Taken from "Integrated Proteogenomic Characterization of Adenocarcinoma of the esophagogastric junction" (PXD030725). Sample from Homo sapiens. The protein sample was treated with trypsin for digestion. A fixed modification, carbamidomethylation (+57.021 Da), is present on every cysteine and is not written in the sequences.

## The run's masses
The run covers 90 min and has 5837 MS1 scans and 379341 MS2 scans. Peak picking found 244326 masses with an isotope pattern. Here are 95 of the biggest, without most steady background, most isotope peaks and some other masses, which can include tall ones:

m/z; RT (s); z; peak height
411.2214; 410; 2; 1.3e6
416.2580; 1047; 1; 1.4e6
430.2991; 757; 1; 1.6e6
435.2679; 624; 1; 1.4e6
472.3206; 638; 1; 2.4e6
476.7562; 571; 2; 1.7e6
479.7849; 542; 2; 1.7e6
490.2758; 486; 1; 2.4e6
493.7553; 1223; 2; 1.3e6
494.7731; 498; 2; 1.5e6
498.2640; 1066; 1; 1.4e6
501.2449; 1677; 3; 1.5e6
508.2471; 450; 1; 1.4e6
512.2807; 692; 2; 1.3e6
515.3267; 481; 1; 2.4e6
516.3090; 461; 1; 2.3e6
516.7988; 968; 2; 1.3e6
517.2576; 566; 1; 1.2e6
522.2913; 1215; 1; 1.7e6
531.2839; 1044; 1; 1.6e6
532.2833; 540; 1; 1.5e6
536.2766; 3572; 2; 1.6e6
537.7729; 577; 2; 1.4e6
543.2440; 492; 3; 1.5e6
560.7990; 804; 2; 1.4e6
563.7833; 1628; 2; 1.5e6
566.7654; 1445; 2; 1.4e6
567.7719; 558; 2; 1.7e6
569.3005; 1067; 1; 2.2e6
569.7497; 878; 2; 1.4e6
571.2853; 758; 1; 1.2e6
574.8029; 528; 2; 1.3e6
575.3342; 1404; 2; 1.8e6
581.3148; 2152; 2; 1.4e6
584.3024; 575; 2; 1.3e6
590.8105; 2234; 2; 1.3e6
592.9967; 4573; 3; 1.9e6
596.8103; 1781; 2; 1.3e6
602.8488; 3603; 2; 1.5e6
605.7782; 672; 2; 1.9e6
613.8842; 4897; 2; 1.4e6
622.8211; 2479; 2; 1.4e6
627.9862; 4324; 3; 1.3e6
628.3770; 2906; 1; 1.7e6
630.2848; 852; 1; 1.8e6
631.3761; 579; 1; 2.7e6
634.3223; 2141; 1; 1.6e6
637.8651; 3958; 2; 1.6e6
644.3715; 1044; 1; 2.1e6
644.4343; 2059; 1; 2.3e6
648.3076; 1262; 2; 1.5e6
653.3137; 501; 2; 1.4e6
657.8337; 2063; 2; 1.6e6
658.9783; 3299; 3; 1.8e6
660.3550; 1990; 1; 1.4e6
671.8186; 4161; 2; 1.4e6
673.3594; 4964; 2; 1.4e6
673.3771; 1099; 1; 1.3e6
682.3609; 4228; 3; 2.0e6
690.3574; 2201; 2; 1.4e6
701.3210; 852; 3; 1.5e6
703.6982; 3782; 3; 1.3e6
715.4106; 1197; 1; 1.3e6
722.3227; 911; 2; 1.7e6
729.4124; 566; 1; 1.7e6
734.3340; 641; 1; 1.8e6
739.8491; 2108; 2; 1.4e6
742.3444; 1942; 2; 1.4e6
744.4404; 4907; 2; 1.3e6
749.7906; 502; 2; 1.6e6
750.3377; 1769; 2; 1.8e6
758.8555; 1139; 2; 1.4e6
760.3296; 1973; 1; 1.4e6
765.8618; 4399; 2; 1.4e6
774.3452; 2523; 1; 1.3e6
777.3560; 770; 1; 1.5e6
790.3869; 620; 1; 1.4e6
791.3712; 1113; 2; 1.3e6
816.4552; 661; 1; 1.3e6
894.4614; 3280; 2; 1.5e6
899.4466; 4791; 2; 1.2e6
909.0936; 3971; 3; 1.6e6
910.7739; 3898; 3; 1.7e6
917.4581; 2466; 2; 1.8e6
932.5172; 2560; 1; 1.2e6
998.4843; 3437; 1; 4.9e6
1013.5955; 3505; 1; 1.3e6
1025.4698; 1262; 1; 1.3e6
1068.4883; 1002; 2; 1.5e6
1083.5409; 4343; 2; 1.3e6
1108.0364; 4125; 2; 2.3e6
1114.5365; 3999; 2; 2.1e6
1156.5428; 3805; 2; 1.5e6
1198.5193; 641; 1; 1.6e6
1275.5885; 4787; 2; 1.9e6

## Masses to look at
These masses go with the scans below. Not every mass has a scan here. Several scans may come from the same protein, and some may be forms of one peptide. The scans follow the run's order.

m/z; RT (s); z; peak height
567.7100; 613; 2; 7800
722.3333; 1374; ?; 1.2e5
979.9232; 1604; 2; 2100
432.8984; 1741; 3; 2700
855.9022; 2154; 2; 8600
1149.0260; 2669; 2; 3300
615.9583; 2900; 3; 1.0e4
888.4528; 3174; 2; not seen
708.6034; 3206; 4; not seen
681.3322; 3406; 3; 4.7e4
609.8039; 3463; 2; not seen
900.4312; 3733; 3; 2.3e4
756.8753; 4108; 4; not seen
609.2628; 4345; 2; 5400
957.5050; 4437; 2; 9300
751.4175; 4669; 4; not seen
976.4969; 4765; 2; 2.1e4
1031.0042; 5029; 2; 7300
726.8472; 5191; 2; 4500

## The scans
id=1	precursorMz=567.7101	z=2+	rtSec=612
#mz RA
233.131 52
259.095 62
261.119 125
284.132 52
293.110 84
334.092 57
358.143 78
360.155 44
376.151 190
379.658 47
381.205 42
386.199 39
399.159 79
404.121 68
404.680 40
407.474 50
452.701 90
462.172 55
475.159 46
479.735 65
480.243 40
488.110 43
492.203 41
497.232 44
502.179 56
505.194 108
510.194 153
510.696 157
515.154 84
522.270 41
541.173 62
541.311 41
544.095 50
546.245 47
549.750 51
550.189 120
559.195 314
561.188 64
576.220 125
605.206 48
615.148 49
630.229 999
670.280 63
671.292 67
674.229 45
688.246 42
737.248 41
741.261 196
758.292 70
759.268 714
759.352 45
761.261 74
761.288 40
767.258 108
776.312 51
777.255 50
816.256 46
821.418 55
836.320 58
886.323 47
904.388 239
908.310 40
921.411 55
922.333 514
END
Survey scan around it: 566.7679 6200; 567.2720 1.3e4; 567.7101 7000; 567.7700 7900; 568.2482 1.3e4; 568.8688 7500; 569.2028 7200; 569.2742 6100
Leading candidate: DPYEACDGAH, probability 0.99
Assignments:
m/z 284.132: y3
m/z 293.110: internal YE
m/z 358.143: b3-H2O
m/z 376.151: b3
m/z 399.159: y4
m/z 404.121: internal ACDG
m/z 505.194: b4
m/z 510.194: y9^2
m/z 510.696: y9^2 M+1
m/z 541.173: y5-H2O
m/z 559.195: y5
m/z 576.220: b5
m/z 630.229: y6
m/z 741.261: y7-H2O
m/z 759.268: y7
m/z 908.310: b8
m/z 922.333: y8

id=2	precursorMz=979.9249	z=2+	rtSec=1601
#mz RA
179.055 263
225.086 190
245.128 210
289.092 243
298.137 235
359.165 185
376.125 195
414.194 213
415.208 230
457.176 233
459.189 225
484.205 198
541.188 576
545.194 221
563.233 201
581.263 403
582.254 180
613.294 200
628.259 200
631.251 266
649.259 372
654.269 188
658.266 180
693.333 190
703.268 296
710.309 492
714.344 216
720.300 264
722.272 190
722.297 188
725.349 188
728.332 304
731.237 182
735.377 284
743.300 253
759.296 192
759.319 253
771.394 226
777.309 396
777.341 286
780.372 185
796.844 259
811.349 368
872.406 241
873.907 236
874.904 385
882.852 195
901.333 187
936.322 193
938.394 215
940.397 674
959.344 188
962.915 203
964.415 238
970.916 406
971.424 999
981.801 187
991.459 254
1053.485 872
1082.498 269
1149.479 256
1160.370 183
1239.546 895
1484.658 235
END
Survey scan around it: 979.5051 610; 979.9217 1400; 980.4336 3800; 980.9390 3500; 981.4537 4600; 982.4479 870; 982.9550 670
Leading candidate: CQSVSSAGELETENYER, probability 0.99
Assignments:
m/z 289.092: b2
m/z 376.125: b3
m/z 545.194: b5-NH3
m/z 581.263: y4
m/z 631.251: b6-H2O
m/z 649.259: b6
m/z 703.268: b7-NH3
m/z 710.309: y5
m/z 720.300: b7
m/z 759.319: b8-H2O
m/z 777.309: b8
m/z 811.349: y6
m/z 940.397: y7
m/z 970.916: parent-H2O^2
m/z 971.424: parent-NH3^2
m/z 1053.485: y8
m/z 1239.546: y10
m/z 1484.658: y13

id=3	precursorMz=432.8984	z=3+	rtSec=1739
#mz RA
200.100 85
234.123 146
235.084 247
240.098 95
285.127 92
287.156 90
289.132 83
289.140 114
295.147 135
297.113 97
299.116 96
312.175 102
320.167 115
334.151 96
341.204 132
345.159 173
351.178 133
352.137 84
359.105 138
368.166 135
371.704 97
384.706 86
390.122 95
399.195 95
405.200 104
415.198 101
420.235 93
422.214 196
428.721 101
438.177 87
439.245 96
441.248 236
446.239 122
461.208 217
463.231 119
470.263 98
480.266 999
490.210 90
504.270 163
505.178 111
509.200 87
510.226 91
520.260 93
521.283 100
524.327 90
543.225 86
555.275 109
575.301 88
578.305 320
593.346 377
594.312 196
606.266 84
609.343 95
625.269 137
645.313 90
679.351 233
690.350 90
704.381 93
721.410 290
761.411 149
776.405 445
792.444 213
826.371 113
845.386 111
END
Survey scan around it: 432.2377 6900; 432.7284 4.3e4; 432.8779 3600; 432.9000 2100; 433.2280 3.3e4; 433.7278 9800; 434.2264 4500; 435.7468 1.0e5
Leading candidate: NHVAVPTHFFK, probability 0.99
Assignments:
m/z 235.084: b2-NH3
m/z 334.151: b3-NH3
m/z 351.178: b3
m/z 422.214: b4
m/z 428.721: b8^2
m/z 441.248: y3
m/z 521.283: b5
m/z 578.305: y4
m/z 679.351: y5
m/z 776.405: y6

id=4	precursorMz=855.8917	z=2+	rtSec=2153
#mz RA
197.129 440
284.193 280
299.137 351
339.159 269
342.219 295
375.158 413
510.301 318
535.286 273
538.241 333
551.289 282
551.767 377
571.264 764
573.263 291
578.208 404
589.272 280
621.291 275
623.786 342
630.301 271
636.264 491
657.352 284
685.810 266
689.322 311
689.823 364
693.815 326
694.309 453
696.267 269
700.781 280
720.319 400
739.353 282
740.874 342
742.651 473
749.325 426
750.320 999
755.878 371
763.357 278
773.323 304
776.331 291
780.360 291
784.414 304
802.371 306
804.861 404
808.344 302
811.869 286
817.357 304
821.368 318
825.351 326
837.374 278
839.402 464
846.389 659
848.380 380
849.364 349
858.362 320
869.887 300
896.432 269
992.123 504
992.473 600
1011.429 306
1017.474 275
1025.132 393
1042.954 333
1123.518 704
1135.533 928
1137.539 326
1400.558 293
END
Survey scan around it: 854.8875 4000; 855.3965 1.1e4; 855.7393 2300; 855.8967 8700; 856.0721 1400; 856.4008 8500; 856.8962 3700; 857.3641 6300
Leading candidate: no peptide assigned

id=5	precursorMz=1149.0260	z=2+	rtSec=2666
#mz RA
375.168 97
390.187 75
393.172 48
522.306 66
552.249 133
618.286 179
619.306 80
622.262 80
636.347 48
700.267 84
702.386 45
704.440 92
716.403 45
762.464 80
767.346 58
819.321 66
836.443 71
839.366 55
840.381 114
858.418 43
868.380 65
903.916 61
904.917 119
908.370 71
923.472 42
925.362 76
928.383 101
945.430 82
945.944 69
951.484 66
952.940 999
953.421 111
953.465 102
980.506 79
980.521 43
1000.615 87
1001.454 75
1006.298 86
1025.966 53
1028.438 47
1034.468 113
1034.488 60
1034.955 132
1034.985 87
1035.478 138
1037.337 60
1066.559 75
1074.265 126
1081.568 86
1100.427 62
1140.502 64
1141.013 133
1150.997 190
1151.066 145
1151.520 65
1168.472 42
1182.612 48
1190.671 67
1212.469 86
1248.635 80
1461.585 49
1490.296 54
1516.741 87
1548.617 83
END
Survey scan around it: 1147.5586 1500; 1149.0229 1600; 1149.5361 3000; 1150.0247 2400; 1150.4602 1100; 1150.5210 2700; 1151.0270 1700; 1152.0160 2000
Leading candidate: TQYPQYSCSTTGSSLNAIYR, probability 0.99
Assignments:
m/z 375.168: b3-H2O
m/z 393.172: b3
m/z 522.306: y4
m/z 618.286: b5
m/z 636.347: y5
m/z 840.381: y15^2
m/z 868.380: b7
m/z 952.940: y17^2
m/z 980.521: y9
m/z 1025.966: y18-NH3^2
m/z 1034.468: y18^2
m/z 1081.568: y10
m/z 1140.502: parent-NH3^2
m/z 1141.013: parent-NH3^2 M+1
m/z 1182.612: y11
m/z 1461.585: b13
m/z 1548.617: b14

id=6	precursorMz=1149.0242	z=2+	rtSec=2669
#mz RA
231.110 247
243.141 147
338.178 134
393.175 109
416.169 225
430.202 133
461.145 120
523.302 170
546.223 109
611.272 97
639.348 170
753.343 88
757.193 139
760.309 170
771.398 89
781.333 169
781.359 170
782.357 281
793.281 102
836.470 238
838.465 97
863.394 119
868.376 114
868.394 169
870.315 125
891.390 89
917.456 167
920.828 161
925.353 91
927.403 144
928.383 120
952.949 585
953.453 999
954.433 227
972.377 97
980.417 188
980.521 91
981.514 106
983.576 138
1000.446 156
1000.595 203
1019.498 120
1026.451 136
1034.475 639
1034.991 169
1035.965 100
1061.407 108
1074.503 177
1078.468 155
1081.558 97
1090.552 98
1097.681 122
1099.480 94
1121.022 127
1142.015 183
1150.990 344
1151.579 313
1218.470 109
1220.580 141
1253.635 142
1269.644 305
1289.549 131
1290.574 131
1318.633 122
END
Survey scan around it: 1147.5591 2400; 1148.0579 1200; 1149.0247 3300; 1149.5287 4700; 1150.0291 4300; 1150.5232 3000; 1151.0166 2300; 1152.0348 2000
The same precursor as scan 5 and at about the same time. The peaks in common include that scan's b3, b7, y9, y10, y17^2 and y18^2.
Leading candidate: TQYPQYSCSTTGSSLNAIYR, probability 0.90
Assignments:
m/z 338.178: y2
m/z 393.175: b3
m/z 781.359: b6
m/z 836.470: y7
m/z 868.376: b7
m/z 952.949: y17^2
m/z 953.453: y17^2 M+1
m/z 980.521: y9
m/z 1034.475: y18^2
m/z 1081.558: y10
m/z 1269.644: y12

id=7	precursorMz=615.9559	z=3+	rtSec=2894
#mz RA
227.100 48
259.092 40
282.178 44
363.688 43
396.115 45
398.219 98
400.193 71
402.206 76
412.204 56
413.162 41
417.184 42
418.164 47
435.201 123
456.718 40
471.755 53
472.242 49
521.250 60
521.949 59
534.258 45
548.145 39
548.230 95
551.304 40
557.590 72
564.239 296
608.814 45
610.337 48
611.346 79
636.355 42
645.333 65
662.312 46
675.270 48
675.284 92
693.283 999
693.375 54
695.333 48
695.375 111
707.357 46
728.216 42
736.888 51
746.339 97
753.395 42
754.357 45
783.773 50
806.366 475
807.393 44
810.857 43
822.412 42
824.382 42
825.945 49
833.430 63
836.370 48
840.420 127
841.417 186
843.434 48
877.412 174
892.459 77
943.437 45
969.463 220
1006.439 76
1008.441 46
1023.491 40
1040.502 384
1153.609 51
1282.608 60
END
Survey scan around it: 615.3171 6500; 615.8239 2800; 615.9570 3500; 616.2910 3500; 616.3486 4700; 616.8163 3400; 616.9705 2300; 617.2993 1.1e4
Leading candidate: YVHPLTEEAIEEMER, probability 0.99
Assignments:
m/z 259.092: internal EE
m/z 400.193: b3
m/z 417.184: y3-H2O
m/z 435.201: y3
m/z 564.239: y4
m/z 610.337: b5
m/z 675.270: y5-H2O
m/z 693.283: y5
m/z 693.375: b6-H2O
m/z 806.366: y6
m/z 822.412: b7-H2O
m/z 836.370: b14^2
m/z 840.420: b7
m/z 877.412: y7
m/z 969.463: b8
m/z 1006.439: y8
m/z 1040.502: b9
m/z 1153.609: b10
m/z 1282.608: b11

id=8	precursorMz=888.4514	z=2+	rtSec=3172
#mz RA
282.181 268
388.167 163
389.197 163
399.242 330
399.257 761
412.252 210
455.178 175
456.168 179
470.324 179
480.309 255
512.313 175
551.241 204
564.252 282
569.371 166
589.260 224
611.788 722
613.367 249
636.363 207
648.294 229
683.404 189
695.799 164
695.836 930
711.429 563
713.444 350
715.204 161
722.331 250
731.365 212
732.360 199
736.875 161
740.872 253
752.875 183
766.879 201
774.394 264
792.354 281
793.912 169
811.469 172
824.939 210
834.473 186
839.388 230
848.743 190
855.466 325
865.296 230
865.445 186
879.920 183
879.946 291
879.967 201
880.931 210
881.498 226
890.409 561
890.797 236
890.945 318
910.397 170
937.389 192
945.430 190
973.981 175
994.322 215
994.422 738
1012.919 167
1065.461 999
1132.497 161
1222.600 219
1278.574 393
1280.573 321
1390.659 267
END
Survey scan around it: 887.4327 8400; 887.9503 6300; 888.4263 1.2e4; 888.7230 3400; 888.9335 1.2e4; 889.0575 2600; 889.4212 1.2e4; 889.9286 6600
Leading candidate: VSLVVNVASDCQLTDR, probability 0.90
Assignments:
m/z 282.181: b3-H2O
m/z 399.257: b4
m/z 412.252: internal VVNV
m/z 480.309: b5-H2O
m/z 711.429: b7
m/z 792.354: y6
m/z 879.946: parent-NH3^2
m/z 994.422: y8
m/z 1065.461: y9
m/z 1278.574: y11

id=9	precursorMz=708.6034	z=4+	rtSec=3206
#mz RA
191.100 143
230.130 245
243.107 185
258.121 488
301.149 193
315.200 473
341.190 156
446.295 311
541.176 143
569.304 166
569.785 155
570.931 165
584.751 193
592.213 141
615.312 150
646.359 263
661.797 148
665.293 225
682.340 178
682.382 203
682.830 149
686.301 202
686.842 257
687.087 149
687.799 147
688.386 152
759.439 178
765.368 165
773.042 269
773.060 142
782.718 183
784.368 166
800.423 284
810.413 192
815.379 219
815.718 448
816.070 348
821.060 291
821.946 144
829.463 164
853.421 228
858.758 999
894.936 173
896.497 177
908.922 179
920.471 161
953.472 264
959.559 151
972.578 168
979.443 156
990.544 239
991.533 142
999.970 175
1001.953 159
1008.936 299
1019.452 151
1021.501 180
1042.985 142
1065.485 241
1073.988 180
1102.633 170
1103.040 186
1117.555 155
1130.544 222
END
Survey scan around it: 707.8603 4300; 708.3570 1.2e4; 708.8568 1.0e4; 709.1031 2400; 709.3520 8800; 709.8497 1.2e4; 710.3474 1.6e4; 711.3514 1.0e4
Leading candidate: AWLQQYHNQCQEVLHHISMIPAK, probability 0.90
Assignments:
m/z 230.130: a2
m/z 258.121: b2
m/z 315.200: y3
m/z 646.359: y6
m/z 665.293: b10^2
m/z 759.439: y7
m/z 821.060: y20^3
m/z 858.758: y21^3
m/z 896.497: y8
m/z 1021.501: y17^2
m/z 1103.040: y18^2

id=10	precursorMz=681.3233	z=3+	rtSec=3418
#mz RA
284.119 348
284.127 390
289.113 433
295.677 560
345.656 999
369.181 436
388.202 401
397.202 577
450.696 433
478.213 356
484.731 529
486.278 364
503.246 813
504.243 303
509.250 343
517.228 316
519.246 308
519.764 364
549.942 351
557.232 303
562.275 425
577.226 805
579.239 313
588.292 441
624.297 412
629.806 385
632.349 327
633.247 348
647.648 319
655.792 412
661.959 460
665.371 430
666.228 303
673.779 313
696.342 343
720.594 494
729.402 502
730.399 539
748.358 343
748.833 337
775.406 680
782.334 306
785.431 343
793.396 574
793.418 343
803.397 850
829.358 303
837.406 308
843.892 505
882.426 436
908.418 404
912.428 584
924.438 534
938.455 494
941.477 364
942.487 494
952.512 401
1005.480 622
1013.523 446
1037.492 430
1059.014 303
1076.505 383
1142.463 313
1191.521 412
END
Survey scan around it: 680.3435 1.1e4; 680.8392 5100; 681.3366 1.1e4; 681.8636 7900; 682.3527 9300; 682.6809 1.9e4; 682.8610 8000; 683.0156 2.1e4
Leading candidate: HACHALLYAPDPGM[Oxidation]LFGR, probability 0.90
Assignments:
m/z 289.113: b5^2
m/z 345.656: b6^2
m/z 397.202: y7^2
m/z 503.246: y9^2
m/z 519.246: b9^2
m/z 577.226: b5
m/z 632.349: y6-CH4SO
m/z 696.342: y6
m/z 729.402: y7-CH4SO
m/z 793.396: y7
m/z 803.397: b7
m/z 837.406: y15^2
m/z 908.418: y8
m/z 941.477: y9-CH4SO
m/z 1005.480: y9
m/z 1037.492: b9
m/z 1076.505: y10

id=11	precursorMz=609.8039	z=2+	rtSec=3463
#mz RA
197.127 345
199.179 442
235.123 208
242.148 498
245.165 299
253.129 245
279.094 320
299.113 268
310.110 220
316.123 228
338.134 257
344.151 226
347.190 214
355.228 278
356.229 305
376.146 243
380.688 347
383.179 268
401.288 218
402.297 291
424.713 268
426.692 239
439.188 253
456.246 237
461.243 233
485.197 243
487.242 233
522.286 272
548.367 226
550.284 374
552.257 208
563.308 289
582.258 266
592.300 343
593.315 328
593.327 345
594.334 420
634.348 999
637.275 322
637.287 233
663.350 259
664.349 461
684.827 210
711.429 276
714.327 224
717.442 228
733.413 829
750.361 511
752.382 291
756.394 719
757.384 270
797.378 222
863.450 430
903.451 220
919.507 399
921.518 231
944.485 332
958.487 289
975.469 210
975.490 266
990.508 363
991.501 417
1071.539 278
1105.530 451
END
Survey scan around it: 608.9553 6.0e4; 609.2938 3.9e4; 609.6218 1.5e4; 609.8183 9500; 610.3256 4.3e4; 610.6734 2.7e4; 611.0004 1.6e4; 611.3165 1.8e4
Leading candidate: IN[Deamidated]SFYAFEVK, probability 0.90
Assignments:
m/z 487.242: y8-NH3^2
m/z 522.286: y4
m/z 593.327: y5
m/z 756.394: y6
m/z 903.451: y7
m/z 990.508: y8
m/z 1105.530: y9

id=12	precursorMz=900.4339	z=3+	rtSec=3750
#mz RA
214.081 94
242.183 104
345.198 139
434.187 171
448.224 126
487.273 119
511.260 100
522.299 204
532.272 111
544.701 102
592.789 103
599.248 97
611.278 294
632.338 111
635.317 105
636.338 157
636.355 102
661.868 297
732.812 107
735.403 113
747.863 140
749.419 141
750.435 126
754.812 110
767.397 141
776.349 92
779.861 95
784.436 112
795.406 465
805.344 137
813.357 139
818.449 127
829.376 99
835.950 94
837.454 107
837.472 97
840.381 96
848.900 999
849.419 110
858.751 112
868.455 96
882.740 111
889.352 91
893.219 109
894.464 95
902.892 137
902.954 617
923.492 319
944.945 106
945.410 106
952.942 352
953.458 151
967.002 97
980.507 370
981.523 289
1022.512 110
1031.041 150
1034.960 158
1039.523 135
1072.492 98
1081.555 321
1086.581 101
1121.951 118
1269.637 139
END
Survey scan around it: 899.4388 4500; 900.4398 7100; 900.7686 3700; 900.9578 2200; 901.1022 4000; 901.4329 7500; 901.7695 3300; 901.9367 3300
Compared with scan 5, the neutral mass is about 402.24 Da heavier. Shared peaks include that scan's y4, y5, y9, y10, y15^2 and y17^2. Moved by the same mass: that scan's b3 to 795.406 (b7 here).
Leading candidate: AIAFTQYPQYSCSTTGSSLNAIYR, probability 0.90
Assignments:
m/z 522.299: y4
m/z 532.272: y10-H2O^2
m/z 632.338: b6
m/z 635.317: y12^2
m/z 636.338: y5
m/z 749.419: y6
m/z 795.406: b7
m/z 818.449: y7-H2O
m/z 840.381: y15^2
m/z 923.492: y8
m/z 952.942: y17^2
m/z 980.507: y9
m/z 1081.555: y10
m/z 1269.637: y12

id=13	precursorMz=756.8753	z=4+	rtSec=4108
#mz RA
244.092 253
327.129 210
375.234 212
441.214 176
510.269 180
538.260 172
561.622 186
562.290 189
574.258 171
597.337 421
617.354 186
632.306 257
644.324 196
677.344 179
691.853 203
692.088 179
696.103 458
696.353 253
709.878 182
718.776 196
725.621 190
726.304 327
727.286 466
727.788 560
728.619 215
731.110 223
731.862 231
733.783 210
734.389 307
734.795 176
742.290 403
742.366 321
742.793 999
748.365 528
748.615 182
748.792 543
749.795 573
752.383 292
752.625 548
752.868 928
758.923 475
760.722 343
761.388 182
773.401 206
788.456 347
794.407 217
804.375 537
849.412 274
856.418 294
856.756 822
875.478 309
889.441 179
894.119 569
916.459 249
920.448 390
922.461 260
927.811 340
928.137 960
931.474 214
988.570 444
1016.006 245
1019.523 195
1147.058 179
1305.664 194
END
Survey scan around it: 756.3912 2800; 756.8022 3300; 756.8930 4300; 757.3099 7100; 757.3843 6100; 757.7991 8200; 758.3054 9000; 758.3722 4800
Leading candidate: NETLDATHLAEFHQIEGVVADHGLTLGH, probability 0.99
Assignments:
m/z 244.092: b2
m/z 327.129: b3-H2O
m/z 510.269: y10^2
m/z 561.622: y16^3
m/z 597.337: y6
m/z 677.344: y19^3
m/z 696.103: y26^4
m/z 696.353: y26^4 M+1
m/z 734.389: y7
m/z 752.383: parent-H2O^4
m/z 752.625: parent-NH3^4
m/z 760.722: y21^3
m/z 773.401: y15^2
m/z 794.407: y22^3
m/z 804.375: b14^2
m/z 849.412: y8
m/z 856.418: y24^3
m/z 856.756: y24^3 M+1
m/z 894.119: y25^3
m/z 920.448: y9
m/z 927.811: y26^3
m/z 928.137: y26^3 M+1
m/z 1019.523: y10

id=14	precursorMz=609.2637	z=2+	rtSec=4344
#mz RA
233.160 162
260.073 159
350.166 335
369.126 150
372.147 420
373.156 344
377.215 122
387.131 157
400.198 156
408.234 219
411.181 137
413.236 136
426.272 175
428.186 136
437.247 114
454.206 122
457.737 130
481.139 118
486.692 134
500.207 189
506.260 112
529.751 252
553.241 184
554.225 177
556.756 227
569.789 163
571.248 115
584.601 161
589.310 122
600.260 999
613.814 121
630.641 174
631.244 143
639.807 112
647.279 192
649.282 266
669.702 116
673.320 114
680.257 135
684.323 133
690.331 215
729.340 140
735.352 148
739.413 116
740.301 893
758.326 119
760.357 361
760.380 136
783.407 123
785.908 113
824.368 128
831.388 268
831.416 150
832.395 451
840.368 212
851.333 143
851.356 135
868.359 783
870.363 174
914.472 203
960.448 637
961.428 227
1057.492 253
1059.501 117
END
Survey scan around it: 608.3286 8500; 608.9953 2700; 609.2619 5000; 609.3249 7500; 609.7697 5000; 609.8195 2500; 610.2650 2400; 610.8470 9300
Leading candidate: ECPASGQSEPR, probability 0.90
Assignments:
m/z 369.126: b3-H2O
m/z 387.131: b3
m/z 600.260: parent-H2O^2
m/z 673.320: y6
m/z 760.357: y7
m/z 831.388: y8

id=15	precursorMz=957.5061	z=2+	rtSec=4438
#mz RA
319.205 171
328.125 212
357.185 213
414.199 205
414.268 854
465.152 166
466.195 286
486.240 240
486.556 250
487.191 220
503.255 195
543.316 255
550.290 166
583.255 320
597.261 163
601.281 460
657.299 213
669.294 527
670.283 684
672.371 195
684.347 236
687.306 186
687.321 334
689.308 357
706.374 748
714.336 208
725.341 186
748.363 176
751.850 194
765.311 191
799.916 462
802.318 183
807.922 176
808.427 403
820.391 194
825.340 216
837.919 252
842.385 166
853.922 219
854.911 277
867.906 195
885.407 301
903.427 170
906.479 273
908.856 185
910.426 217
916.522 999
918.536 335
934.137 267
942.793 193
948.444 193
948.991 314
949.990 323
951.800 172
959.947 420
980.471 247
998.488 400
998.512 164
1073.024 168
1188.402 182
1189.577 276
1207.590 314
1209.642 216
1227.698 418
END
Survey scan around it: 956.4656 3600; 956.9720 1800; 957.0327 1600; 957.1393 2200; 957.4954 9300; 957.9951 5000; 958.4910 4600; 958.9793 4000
Leading candidate: IN[Deamidated]AWNSPTLPIYEPGLK, probability 0.90
Assignments:
m/z 414.268: y4
m/z 486.240: b4
m/z 487.191: internal N[Deamidated]AWN
m/z 543.316: y5
m/z 583.255: b5-NH3
m/z 669.294: b6-H2O
m/z 670.283: b6-NH3
m/z 687.306: b6
m/z 706.374: y6
m/z 807.922: y14^2
m/z 885.407: b8
m/z 916.522: y8
m/z 948.991: parent-NH3^2
m/z 980.471: b9-H2O
m/z 998.488: b9
m/z 1227.698: y11

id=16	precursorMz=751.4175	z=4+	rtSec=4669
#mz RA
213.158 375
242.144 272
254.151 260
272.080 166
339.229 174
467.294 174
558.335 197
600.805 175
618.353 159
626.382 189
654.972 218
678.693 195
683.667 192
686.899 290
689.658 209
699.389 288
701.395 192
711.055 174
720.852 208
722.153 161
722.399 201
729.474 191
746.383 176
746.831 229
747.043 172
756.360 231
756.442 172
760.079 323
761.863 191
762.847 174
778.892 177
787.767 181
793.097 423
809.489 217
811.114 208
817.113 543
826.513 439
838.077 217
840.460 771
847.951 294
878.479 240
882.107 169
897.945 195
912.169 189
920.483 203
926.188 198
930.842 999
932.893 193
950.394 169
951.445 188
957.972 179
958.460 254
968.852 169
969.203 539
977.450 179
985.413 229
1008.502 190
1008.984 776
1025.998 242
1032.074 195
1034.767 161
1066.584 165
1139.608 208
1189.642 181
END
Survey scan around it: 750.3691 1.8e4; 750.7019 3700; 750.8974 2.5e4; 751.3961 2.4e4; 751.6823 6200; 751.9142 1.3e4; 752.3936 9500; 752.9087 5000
Leading candidate: VLGTLAAVFVSHLHADHHTGLPSILLQR, probability 0.90
Assignments:
m/z 213.158: b2
m/z 626.382: b7
m/z 711.055: y19^3
m/z 729.474: y6
m/z 760.079: y20^3
m/z 787.767: b23^3
m/z 793.097: y21^3
m/z 809.489: y7-NH3
m/z 826.513: y7
m/z 840.460: y23^3
m/z 847.951: y15^2
m/z 930.842: y26^3
m/z 1139.608: y20^2

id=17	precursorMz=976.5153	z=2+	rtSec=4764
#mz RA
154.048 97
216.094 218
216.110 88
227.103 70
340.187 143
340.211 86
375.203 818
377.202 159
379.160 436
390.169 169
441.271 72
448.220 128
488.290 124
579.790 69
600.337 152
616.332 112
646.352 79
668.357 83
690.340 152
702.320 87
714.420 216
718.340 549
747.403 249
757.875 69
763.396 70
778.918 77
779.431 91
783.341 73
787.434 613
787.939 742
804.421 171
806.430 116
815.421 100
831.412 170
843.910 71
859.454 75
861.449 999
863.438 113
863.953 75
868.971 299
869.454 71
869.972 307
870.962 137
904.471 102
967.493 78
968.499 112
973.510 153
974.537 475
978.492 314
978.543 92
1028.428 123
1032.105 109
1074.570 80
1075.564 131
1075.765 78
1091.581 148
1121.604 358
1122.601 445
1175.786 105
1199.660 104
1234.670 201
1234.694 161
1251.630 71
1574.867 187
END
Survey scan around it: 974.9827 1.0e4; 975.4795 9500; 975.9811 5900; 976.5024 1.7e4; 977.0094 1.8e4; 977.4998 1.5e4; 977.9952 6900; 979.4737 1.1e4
Leading candidate: SQYPEIIFLGTGSAIPMK, probability 0.98
Assignments:
m/z 216.094: b2
m/z 227.103: internal PE
m/z 340.187: internal PEI
m/z 375.203: y3
m/z 379.160: b3
m/z 390.169: internal YPE
m/z 488.290: y4
m/z 600.337: internal PEIIF
m/z 646.352: y6
m/z 690.340: a6
m/z 718.340: b6
m/z 778.918: y15-NH3^2
m/z 787.434: y15^2
m/z 787.939: y15^2 M+1
m/z 804.421: y8
m/z 831.412: b7
m/z 861.449: y9
m/z 868.971: y16^2
m/z 967.493: parent-H2O^2
m/z 974.537: y10
m/z 978.492: b8
m/z 1074.570: b9-NH3
m/z 1091.581: b9
m/z 1121.604: y11
m/z 1122.601: y11 M+1
m/z 1234.694: y12

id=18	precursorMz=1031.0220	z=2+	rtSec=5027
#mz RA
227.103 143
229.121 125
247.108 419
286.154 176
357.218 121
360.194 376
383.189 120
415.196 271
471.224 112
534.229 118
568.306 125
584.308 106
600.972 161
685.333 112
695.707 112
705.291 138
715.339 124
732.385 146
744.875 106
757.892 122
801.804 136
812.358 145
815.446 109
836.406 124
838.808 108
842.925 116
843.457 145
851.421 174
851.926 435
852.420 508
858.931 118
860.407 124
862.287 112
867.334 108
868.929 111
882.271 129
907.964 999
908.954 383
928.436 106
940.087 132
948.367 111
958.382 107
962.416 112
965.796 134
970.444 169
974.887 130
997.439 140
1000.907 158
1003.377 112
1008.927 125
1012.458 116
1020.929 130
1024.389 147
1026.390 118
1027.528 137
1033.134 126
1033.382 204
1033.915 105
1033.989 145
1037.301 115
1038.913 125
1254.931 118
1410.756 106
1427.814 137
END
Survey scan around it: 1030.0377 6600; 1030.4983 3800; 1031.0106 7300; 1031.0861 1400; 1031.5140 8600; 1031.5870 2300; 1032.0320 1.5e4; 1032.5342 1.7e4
Leading candidate: WVEVGNSGVFRPEMLLPM, probability 0.40
Assignments:
m/z 247.108: y2
m/z 286.154: b2
m/z 360.194: y3
m/z 415.196: b3
m/z 471.224: internal PEML
m/z 584.308: internal PEMLL
m/z 685.333: b6
m/z 812.358: b8-NH3
m/z 851.421: b15^2
m/z 907.964: b16^2

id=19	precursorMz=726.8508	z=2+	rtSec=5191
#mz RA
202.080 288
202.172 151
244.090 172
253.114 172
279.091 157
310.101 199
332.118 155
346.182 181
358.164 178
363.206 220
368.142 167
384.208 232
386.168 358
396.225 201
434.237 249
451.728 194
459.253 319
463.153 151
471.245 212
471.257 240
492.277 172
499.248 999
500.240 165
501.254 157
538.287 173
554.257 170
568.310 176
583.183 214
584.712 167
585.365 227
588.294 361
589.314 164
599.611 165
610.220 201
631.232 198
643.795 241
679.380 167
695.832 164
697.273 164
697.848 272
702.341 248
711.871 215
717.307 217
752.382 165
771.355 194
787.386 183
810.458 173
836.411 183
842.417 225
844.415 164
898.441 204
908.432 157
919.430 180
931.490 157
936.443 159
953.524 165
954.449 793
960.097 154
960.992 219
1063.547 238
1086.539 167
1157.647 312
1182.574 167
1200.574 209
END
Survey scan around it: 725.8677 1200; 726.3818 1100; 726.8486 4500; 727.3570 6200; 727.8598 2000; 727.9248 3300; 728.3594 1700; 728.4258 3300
Leading candidate: DGVGGLPTFLENSF, probability 0.75
Assignments:
m/z 253.114: y2
m/z 386.168: b5
m/z 499.248: b6
m/z 588.294: internal PTFLE
m/z 702.341: internal PTFLEN
m/z 844.415: b9
m/z 936.443: y8-H2O
m/z 954.449: y8
m/z 1086.539: b11
m/z 1182.574: b12-H2O
m/z 1200.574: b12

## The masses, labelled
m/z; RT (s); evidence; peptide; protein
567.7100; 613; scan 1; DPYEACDGAH; UGDH
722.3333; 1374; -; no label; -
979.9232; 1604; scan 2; CQSVSSAGELETENYER; TGS1
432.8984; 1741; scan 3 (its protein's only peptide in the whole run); NHVAVPTHFFK; ENDOG (rests on one peptide)
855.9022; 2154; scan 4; no label; -
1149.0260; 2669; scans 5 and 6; TQYPQYSCSTTGSSLNAIYR; FECH
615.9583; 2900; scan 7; YVHPLTEEAIEEMER; FECH
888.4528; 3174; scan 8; VSLVVNVASDCQLTDR; GPX8
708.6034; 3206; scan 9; AWLQQYHNQCQEVLHHISMIPAK; ELAC2
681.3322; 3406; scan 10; HACHALLYAPDPGM[Oxidation]LFGR; NUDT16
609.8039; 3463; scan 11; IN[Deamidated]SFYAFEVK; GPX8
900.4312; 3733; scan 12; AIAFTQYPQYSCSTTGSSLNAIYR; FECH
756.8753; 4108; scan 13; NETLDATHLAEFHQIEGVVADHGLTLGH; FARSA
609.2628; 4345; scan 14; ECPASGQSEPR; TGS1
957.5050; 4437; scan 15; IN[Deamidated]AWNSPTLPIYEPGLK; UGDH
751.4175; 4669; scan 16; VLGTLAAVFVSHLHADHHTGLPSILLQR; ELAC2
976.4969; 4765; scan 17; SQYPEIIFLGTGSAIPMK; ELAC2
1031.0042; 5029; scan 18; WVEVGNSGVFRPEMLLPM (only a guess); FARSA, if the peptide is right
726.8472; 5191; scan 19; DGVGGLPTFLENSF (uncertain); NUDT16, if the peptide is right

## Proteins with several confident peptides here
- Scans 1 and 15: 2 peptides of UDP-glucose 6-dehydrogenase (UGDH, O60701). These scans cover residues 42-58 and 400-409 of its 494 residues.
- Scans 2 and 14: 2 peptides of Trimethylguanosine synthase (TGS1, Q96RS0). These scans cover residues 356-366 and 573-589 of its 853 residues.
- Scans 5, 6, 7 and 12: 3 peptides of Ferrochelatase, mitochondrial (FECH, P22830). These scans cover residues 165-179 and 185-208 of its 423 residues.
- Scans 8 and 11: 2 peptides of Probable glutathione peroxidase 8 (GPX8, Q8TED1). These scans cover residues 44-53 and 69-84 of its 209 residues.
- Scans 9, 16 and 17: 3 peptides of Zinc phosphodiesterase ELAC protein 2 (ELAC2, Q9BQ52). These scans cover residues 478-495, 535-562 and 586-608 of its 826 residues.